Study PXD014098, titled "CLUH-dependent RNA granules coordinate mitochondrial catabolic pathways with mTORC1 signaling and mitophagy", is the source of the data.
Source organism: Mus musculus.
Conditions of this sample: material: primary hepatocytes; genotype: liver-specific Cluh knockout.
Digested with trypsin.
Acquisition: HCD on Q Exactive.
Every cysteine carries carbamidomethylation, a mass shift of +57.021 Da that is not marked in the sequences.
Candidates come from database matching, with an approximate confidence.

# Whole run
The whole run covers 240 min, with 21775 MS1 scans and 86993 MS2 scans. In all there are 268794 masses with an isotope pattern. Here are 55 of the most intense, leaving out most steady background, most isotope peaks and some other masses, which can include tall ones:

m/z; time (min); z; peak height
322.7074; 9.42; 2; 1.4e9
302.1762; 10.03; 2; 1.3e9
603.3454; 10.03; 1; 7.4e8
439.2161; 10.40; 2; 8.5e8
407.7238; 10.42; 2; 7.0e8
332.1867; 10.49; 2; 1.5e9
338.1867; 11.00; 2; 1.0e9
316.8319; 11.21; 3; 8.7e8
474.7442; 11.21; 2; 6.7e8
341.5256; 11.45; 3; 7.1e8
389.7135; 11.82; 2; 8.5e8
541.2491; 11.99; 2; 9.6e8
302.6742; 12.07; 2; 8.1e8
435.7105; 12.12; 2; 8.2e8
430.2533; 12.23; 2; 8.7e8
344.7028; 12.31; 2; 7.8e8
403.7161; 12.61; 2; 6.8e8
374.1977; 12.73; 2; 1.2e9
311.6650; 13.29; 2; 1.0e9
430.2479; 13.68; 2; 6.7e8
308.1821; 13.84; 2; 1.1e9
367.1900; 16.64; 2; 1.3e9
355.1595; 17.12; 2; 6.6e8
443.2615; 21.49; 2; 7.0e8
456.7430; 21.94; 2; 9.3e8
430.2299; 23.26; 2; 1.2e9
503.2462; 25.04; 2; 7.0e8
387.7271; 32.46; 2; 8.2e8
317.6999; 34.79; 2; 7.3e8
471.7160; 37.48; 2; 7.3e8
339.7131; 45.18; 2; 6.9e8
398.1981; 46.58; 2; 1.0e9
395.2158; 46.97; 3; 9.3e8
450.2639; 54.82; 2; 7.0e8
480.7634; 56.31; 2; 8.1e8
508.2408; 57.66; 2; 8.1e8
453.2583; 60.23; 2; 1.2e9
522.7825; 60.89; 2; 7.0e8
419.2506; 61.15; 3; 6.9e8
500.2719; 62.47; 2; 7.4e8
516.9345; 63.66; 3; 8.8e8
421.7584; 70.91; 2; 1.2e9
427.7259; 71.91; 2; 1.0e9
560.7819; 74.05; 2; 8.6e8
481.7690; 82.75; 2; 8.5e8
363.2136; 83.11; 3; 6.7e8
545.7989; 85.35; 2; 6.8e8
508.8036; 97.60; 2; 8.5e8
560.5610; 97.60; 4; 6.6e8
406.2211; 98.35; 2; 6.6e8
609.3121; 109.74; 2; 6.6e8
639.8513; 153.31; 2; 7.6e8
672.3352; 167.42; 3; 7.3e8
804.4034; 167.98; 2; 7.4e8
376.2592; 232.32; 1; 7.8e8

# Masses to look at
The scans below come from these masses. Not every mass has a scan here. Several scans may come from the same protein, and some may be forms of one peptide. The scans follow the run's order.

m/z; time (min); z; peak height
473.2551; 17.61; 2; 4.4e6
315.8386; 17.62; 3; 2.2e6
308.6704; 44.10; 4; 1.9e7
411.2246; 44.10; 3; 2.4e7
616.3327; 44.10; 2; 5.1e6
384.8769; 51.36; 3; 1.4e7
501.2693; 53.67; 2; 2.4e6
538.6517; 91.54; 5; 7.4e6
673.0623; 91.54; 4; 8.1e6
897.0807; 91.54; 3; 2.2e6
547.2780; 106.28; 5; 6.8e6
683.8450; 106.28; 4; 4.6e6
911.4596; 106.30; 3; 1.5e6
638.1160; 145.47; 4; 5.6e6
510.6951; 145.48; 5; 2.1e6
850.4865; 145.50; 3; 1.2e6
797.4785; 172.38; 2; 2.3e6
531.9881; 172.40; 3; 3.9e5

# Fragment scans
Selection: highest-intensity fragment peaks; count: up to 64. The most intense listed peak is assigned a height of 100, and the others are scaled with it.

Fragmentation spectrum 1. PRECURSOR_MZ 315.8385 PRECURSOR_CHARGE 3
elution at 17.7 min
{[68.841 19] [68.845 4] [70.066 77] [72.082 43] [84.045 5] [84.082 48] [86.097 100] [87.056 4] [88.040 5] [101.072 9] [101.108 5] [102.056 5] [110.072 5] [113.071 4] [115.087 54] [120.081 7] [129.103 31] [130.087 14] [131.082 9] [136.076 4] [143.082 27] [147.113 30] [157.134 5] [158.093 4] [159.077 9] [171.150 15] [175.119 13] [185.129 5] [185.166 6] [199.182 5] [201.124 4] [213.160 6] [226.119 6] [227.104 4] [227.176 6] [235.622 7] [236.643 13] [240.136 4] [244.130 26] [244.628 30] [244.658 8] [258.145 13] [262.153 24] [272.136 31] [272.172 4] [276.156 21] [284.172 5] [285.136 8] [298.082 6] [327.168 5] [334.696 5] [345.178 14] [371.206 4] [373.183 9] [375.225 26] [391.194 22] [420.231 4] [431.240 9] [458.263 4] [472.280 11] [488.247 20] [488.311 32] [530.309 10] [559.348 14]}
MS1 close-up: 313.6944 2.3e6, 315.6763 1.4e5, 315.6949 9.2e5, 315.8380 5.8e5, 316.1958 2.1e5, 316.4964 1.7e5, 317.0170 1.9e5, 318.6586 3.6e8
Peak assignments:
  70.066 imm P
  84.045 imm E-H2O
  84.082 imm K-NH3
  86.097 imm L/I
  88.040 imm D
  101.108 a_1
  102.056 imm E
  158.093 y_1-NH3
  175.119 y_1
  226.119 b_2-H2O
  227.104 b_2-NH3
  235.622 y_4-H2O(2+)
  244.130 b_2
  244.628 y_4(2+)
  262.153 y_2
  327.168 b_3-H2O
  345.178 b_3
  373.183 y_3-H2O
  391.194 y_3
  458.263 b_4
  488.247 y_4
Putative peptide: KDTLPESR (very high)
Source protein: Complement C3 (C3, P01027)

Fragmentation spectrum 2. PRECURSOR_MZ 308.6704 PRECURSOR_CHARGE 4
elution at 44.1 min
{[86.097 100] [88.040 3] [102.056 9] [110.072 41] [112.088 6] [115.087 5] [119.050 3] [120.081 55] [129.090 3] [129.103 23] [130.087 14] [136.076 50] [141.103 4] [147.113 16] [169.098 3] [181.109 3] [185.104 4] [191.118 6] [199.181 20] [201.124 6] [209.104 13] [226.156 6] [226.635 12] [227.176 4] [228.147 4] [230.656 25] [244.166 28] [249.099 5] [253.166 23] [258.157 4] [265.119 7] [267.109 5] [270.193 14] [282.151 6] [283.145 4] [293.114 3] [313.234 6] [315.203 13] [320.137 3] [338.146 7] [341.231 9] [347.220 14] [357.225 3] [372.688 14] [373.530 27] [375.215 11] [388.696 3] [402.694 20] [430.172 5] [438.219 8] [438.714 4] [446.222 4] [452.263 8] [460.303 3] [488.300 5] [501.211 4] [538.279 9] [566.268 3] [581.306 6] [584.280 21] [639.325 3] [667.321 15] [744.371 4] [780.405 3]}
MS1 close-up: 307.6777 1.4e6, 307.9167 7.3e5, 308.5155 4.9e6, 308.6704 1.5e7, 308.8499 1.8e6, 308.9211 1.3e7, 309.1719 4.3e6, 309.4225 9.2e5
Peak assignments:
  86.097 imm L/I
  102.056 imm E
  110.072 imm H
  112.088 imm R-NH3
  120.081 imm F
  129.103 y_1-H2O
  130.087 y_1-NH3
  136.076 imm Y
  141.103 int AP-CO
  147.113 y_1
  169.098 int AP
  181.109 int HA-CO
  209.104 int HA
  226.156 y_2-H2O
  226.635 y_4(2+)
  228.147 int RA
  244.166 y_2
  249.099 int EH-H2O
  253.166 b_2-NH3
  265.119 int YE-CO
  267.109 int EH
  270.193 b_2
  282.151 y_5-H2O(2+)
  293.114 int YE
  313.234 a_3
  315.203 y_3
  320.137 int EHA-H2O
  338.146 int EHA
  341.231 b_3
  372.688 y_6(2+)
  373.530 y_9(3+)
  375.215 int RAF
  430.172 int YEH
  446.222 y_7(2+)
  452.263 y_4
  460.303 a_4
  488.300 b_4
  501.211 int YEHA
  538.279 int RAFY
  581.306 y_5
  744.371 y_6
  780.405 b_6
Putative peptide: IRAFYEHAPK (very high)
Source protein: Complement C3 (C3, P01027)

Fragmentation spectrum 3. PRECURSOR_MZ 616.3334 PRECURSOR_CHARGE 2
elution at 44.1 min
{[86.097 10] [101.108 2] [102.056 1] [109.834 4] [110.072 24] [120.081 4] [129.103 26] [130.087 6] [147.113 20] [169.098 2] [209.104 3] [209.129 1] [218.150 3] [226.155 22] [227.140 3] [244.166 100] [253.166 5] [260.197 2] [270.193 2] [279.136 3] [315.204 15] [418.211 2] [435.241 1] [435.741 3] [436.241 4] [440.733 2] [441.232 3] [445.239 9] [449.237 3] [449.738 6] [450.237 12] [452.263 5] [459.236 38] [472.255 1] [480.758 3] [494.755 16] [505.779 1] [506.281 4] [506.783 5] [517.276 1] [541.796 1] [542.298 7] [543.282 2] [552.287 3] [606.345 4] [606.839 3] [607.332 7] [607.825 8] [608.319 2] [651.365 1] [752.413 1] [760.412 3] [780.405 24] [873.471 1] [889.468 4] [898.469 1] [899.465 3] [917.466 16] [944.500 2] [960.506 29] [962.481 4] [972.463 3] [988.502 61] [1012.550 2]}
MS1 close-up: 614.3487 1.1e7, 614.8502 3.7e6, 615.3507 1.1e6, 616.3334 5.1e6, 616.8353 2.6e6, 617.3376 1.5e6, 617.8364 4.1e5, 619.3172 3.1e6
Same neutral mass as scan 2, at another charge and at about the same time. Recurring here: that scan's b_2, b_6, y_1, y_2, y_3 and y_4.
Peak assignments:
  86.097 imm L/I
  101.108 imm K
  102.056 imm E
  110.072 imm H
  120.081 imm F
  129.103 y_1-H2O
  130.087 y_1-NH3
  147.113 y_1
  169.098 int AP
  209.104 int HA
  226.155 y_2-H2O
  227.140 y_2-NH3
  244.166 y_2
  253.166 b_2-NH3
  270.193 b_2
  315.204 y_3
  435.241 y_4-NH3
  452.263 y_4
  459.236 b_7(2+)
  494.755 b_8(2+)
  543.282 b_9(2+)
  607.332 precursor-H2O(2+)
  607.825 precursor-NH3(2+)
  651.365 b_5
  752.413 a_6
  780.405 b_6
  889.468 a_7
  917.466 b_7
  960.506 a_8
  962.481 y_8
  988.502 b_8
Putative peptide: IRAFYEHAPK (very high)
Source protein: Complement C3 (C3, P01027)

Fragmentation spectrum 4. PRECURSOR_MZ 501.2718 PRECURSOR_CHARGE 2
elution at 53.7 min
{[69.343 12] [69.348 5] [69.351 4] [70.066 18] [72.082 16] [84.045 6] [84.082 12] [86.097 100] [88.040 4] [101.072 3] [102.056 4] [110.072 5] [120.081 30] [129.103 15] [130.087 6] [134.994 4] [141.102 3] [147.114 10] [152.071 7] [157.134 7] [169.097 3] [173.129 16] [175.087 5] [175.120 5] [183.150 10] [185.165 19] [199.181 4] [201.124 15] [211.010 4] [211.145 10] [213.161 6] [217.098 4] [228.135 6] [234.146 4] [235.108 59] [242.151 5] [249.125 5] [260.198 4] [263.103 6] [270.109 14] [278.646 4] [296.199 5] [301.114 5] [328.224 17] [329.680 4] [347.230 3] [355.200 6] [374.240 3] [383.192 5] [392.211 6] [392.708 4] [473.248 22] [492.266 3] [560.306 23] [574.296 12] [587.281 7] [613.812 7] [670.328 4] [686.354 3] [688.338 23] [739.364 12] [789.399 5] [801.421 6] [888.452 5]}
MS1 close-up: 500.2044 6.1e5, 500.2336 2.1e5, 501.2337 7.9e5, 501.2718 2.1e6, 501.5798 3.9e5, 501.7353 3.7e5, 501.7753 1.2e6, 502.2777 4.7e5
Peak assignments:
  70.066 imm P
  86.097 imm L/I
  173.129 a_2
  175.120 y_1
  201.124 b_2
  278.646 y_5-H2O(2+)
  296.199 b_3-H2O
  392.211 y_7-H2O(2+)
  473.248 y_4
  492.266 precursor-H2O(2+)
  574.296 y_5
  670.328 y_6-H2O
  688.338 y_6
  801.421 y_7
  888.452 y_8
Putative peptide: LSINTPNSR (high)
Source protein: Complement C3 (C3, P01027)

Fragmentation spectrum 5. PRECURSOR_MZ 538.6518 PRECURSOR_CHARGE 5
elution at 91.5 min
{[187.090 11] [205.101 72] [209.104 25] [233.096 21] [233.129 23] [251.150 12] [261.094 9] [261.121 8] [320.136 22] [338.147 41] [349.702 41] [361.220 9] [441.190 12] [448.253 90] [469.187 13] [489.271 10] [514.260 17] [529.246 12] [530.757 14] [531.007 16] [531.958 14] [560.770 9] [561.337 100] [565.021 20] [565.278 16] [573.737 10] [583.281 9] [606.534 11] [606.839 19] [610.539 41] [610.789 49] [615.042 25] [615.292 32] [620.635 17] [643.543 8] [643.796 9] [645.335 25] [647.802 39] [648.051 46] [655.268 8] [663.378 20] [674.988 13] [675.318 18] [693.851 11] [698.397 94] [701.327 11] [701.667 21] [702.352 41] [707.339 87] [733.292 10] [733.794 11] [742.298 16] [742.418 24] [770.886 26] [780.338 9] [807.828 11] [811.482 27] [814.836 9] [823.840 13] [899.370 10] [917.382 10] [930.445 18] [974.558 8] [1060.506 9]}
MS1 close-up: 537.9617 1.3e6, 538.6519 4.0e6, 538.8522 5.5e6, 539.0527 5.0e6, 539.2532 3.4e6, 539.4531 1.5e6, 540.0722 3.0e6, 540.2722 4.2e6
Peak assignments:
  205.101 a_2
  209.104 int AH
  233.096 b_2
  251.150 int LH
  320.136 int EAH-H2O
  338.147 int EAH
  349.702 y_6(2+)
  361.220 y_3
  448.253 y_4
  469.187 int MEAH
  514.260 y_13(3+)
  561.337 y_5
  620.635 y_16(3+)
  645.335 y_11(2+)
  674.988 y_17(3+)
  675.318 y_17(3+)+i
  693.851 y_12-NH3(2+)
  698.397 y_6
  702.352 y_12(2+)
  707.339 y_18(3+)
  770.886 y_13(2+)
  811.482 y_7
  899.370 b_8-H2O
  917.382 b_8
  930.445 y_16(2+)
  1060.506 y_18(2+)
Putative peptide: TMEAHPYSTMHNSNNYLHLSVSR (very high)
Source protein: Complement C3 (C3, P01027)

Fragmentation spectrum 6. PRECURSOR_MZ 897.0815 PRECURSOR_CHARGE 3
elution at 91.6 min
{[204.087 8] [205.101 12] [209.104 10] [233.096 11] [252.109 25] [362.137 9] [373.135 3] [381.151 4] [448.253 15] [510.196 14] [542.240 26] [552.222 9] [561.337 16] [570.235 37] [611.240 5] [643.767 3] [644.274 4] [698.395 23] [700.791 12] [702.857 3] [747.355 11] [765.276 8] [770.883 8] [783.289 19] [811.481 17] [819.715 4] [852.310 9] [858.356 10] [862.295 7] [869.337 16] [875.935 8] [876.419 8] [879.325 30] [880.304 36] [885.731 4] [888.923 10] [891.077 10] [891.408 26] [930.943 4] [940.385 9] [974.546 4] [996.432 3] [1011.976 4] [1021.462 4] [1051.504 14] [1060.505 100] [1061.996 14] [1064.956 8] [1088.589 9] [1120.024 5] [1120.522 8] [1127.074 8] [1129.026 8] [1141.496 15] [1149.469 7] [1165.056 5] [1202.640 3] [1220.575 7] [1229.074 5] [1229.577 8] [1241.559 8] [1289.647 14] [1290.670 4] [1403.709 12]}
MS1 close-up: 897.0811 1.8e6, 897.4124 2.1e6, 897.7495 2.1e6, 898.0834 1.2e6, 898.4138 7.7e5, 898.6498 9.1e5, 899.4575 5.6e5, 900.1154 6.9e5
Same neutral mass as scan 5, at another charge and at about the same time. Shared peaks include that scan's b_2, y_4, y_5, y_6, y_7, y_13(2+) and y_18(2+).
Peak assignments:
  205.101 a_2
  209.104 int AH
  233.096 b_2
  252.109 int HN
  362.137 b_3
  448.253 y_4
  542.240 a_5
  552.222 b_5-H2O
  561.337 y_5
  570.235 b_5
  643.767 b_11(2+)
  644.274 b_11(2+)+i
  698.395 y_6
  700.791 b_12(2+)
  770.883 y_13(2+)
  811.481 y_7
  819.715 y_21(3+)
  858.356 b_15(2+)
  891.077 precursor-H2O(3+)
  891.408 precursor-NH3(3+)
  974.546 y_8
  996.432 b_17(2+)
  1011.976 y_17(2+)
  1051.504 y_18-H2O(2+)
  1060.505 y_18(2+)
  1064.956 b_18(2+)
  1088.589 y_9
  1120.024 y_19-H2O(2+)
  1120.522 y_19-NH3(2+)
  1129.026 y_19(2+)
  1149.469 b_10
  1202.640 y_10
  1220.575 y_21-NH3(2+)
  1229.074 y_21(2+)
  1229.577 y_21(2+)+i
  1289.647 y_11
  1403.709 y_12
Putative peptide: TMEAHPYSTMHNSNNYLHLSVSR (very high)
Source protein: Complement C3 (C3, P01027)

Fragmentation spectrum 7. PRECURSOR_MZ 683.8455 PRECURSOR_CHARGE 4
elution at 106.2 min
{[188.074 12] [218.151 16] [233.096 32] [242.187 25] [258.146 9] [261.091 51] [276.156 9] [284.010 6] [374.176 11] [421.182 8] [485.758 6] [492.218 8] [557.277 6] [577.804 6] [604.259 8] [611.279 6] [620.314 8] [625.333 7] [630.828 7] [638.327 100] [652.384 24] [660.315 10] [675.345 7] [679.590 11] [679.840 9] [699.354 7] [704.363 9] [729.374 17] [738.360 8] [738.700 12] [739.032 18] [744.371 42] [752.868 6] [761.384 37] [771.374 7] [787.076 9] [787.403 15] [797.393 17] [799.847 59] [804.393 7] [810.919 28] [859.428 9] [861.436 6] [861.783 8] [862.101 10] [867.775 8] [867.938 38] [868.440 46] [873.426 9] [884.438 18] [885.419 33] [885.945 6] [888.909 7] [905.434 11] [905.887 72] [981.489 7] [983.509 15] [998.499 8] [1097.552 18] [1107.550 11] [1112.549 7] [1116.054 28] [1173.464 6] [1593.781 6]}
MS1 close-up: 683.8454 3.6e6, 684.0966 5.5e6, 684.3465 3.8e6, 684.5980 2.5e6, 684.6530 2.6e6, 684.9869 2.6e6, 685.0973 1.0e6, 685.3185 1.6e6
Peak assignments:
  218.151 y_2
  233.096 a_2
  242.187 int LK
  261.091 b_2
  374.176 b_3
  421.182 int PGHE
  492.218 int PGHEA
  611.279 int PGDNLN
  620.314 y_6-H2O
  630.828 y_11(2+)
  638.327 y_6
  679.590 precursor-NH3(4+)
  679.840 precursor-NH3(4+)+i
  704.363 y_12(2+)
  744.371 y_20(3+)
  752.868 y_13-NH3(2+)
  761.384 y_13(2+)
  771.374 b_7
  787.076 y_21(3+)
  787.403 y_21(3+)+i
  810.919 y_14(2+)
  859.428 y_15-NH3(2+)
  867.775 y_23(3+)
  867.938 y_15(2+)
  868.440 y_15(2+)+i
  885.419 b_8
  998.499 b_9
  1107.550 y_20-NH3(2+)
  1112.549 b_10
  1116.054 y_20(2+)
Putative peptide: MELKPGDNLNVNFHLRTDPGHEAK (very high)
Source protein: Complement C3 (C3, P01027)

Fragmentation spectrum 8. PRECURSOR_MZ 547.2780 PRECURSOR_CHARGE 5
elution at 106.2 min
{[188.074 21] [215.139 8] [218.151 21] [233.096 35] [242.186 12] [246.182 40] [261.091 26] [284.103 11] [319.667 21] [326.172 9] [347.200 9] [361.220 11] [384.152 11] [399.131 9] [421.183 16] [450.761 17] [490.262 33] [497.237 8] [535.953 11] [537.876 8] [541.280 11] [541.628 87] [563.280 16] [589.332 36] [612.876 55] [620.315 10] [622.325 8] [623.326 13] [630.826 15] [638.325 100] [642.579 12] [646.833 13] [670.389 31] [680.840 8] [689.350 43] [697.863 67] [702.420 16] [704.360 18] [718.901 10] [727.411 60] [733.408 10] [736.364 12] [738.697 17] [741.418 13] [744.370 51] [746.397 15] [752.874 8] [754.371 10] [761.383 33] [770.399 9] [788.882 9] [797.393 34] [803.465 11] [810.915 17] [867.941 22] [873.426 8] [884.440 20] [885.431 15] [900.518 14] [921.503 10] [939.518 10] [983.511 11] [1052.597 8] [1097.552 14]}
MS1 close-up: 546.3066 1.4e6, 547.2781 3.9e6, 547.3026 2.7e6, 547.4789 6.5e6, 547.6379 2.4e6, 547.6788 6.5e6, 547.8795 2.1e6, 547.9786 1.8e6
The same neutral mass as scan 7, at another charge and at about the same time. Recurring here: scan 7's y_2, y_6, y_11(2+), y_12(2+), y_13(2+), y_14(2+), y_15(2+) and y_20(3+).
Peak assignments:
  218.151 y_2
  233.096 a_2
  261.091 b_2
  319.667 y_6(2+)
  384.152 int PGDN
  421.183 int PGHE
  497.237 y_9-NH3(2+)
  541.280 y_5
  620.315 y_6-H2O
  630.826 y_11(2+)
  638.325 y_6
  704.360 y_12(2+)
  744.370 y_20(3+)
  752.874 y_13-NH3(2+)
  761.383 y_13(2+)
  810.915 y_14(2+)
  867.941 y_15(2+)
Putative peptide: MELKPGDNLNVNFHLRTDPGHEAK (high)
Source protein: Complement C3 (C3, P01027)

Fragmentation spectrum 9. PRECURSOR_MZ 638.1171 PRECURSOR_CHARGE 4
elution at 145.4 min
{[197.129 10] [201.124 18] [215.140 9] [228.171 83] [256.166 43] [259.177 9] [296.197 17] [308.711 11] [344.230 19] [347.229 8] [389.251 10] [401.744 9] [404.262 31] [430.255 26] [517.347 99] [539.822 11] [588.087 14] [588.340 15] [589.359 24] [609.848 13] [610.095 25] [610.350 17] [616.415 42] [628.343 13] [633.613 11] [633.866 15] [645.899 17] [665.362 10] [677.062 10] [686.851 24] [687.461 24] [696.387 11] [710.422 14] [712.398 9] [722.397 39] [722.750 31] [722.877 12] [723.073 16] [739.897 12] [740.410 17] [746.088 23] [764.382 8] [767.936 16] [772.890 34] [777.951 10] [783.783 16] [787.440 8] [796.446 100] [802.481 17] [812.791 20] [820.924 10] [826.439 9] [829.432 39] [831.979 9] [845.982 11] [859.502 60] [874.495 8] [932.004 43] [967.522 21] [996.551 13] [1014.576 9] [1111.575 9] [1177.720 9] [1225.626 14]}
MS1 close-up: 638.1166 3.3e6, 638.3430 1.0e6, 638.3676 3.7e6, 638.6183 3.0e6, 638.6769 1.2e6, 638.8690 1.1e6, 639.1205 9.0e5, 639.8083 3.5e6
Peak assignments:
  197.129 int LT-H2O
  201.124 b_2
  215.140 int LT
  259.177 y_4(2+)
  296.197 b_3-H2O
  308.711 y_5(2+)
  344.230 y_6(2+)
  401.744 y_7(2+)
  404.262 y_3
  430.255 y_8(2+)
  517.347 y_4
  539.822 b_10(2+)
  588.087 y_22(4+)
  588.340 y_22(4+)+i
  589.359 b_11(2+)
  609.848 y_23(4+)
  610.095 y_23(4+)+i
  610.350 y_23(4+)+2i
  616.415 y_5
  633.613 precursor-H2O(4+)
  633.866 precursor-NH3(4+)
  645.899 b_12(2+)
  710.422 b_13(2+)
  746.088 y_21(3+)
  767.936 b_14(2+)
  783.783 y_22(3+)
  787.440 b_15-H2O(2+)
  796.446 b_15(2+)
  802.481 y_7
  812.791 y_23(3+)
  845.982 b_16(2+)
  859.502 y_8
  874.495 b_17(2+)
  932.004 b_18(2+)
  967.522 b_19(2+)
  1014.576 y_19(2+)
Putative peptide: ISLAHSLTRVVIEDGVGDAVLTRK (very high)
Source protein: Complement C3 (C3, P01027)

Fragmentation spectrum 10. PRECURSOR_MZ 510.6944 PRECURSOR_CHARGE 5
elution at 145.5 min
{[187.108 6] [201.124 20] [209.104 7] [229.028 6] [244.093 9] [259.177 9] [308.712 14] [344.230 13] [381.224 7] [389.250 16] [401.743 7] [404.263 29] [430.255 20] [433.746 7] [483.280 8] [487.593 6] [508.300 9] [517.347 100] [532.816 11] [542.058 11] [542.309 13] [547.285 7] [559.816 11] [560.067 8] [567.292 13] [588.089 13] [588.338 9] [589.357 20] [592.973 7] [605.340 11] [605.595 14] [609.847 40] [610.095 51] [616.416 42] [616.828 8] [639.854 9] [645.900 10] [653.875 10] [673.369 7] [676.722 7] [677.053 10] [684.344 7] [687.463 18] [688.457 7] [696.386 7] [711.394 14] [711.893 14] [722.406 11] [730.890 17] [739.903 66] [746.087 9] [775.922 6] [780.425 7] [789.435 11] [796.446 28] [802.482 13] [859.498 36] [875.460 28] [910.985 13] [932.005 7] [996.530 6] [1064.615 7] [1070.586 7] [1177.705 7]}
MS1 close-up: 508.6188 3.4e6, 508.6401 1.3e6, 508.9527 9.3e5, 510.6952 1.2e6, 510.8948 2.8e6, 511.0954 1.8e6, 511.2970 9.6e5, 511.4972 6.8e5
The same neutral mass as scan 9, at another charge and at about the same time. Recurring here: that scan's y_5, y_5(2+), y_6(2+), y_7, y_7(2+), y_8, y_8(2+) and y_21(3+).
Peak assignments:
  201.124 b_2
  209.104 int AH
  244.093 int GDA
  259.177 y_4(2+)
  308.712 y_5(2+)
  344.230 y_6(2+)
  401.743 y_7(2+)
  404.263 y_3
  430.255 y_8(2+)
  508.300 y_10(2+)
  517.347 y_4
  589.357 b_11(2+)
  616.416 y_5
  645.900 b_12(2+)
  676.722 y_19(3+)
  677.053 y_19(3+)+i
  746.087 y_21(3+)
  796.446 b_15(2+)
  802.482 y_7
  859.498 y_8
  932.005 b_18(2+)
  1177.705 b_11
Putative peptide: ISLAHSLTRVVIEDGVGDAVLTRK (very high)
Source protein: Complement C3 (C3, P01027)

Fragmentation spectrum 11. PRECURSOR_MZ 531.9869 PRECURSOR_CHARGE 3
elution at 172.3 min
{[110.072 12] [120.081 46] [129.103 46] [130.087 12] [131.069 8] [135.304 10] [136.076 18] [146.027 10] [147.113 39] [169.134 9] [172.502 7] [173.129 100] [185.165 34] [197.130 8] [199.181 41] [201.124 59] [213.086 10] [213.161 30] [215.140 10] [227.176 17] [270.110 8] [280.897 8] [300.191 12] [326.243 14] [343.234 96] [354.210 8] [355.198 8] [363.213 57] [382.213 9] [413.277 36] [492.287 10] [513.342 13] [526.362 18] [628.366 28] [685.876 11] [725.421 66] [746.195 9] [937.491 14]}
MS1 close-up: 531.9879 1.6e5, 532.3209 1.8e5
Peak assignments:
  129.103 y_1-H2O
  130.087 y_1-NH3
  147.113 y_1
  169.134 int PV-CO
  173.129 a_2
  185.165 int VI-CO
  197.130 int PV
  199.181 int IL-CO
  201.124 b_2
  213.086 int PD
  213.161 int VI
  227.176 int IL
  270.110 int PDG
  300.191 b_3
  326.243 int VIL
  343.234 y_3
  354.210 y_7-H2O(2+)
  363.213 y_7(2+)
  413.277 b_4
  513.342 y_5
  526.362 b_5
  628.366 y_6
  725.421 y_7
  937.491 y_9-H2O
Putative peptide: TVVILIETPDGIPVK (very high)
Source protein: Complement C3 (C3, P01027)

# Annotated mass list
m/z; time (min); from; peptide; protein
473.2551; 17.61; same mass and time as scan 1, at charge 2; KDTLPESR; C3
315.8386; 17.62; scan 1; KDTLPESR; C3
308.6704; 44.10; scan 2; IRAFYEHAPK; C3
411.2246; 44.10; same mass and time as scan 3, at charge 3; IRAFYEHAPK; C3
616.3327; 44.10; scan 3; IRAFYEHAPK; C3
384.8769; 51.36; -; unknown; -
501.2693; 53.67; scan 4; LSINTPNSR; C3
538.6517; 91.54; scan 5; TMEAHPYSTMHNSNNYLHLSVSR; C3
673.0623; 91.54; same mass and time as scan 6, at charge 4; TMEAHPYSTMHNSNNYLHLSVSR; C3
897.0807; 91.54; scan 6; TMEAHPYSTMHNSNNYLHLSVSR; C3
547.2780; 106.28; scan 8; MELKPGDNLNVNFHLRTDPGHEAK; C3
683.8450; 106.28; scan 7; MELKPGDNLNVNFHLRTDPGHEAK; C3
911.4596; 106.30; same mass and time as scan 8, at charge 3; MELKPGDNLNVNFHLRTDPGHEAK; C3
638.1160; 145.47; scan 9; ISLAHSLTRVVIEDGVGDAVLTRK; C3
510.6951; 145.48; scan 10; ISLAHSLTRVVIEDGVGDAVLTRK; C3
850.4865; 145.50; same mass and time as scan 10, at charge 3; ISLAHSLTRVVIEDGVGDAVLTRK; C3
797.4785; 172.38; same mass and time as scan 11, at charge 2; TVVILIETPDGIPVK; C3
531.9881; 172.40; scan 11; TVVILIETPDGIPVK; C3

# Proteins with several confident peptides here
- Scans 1, 2, 3, 4, 5, 6, 7, 8, 9, 10 and 11: 7 peptides of Complement C3 (C3, P01027). These scans cover residues 163-177, 207-216, 283-306, 409-417, 428-435 and 440-486 of its 1663 residues.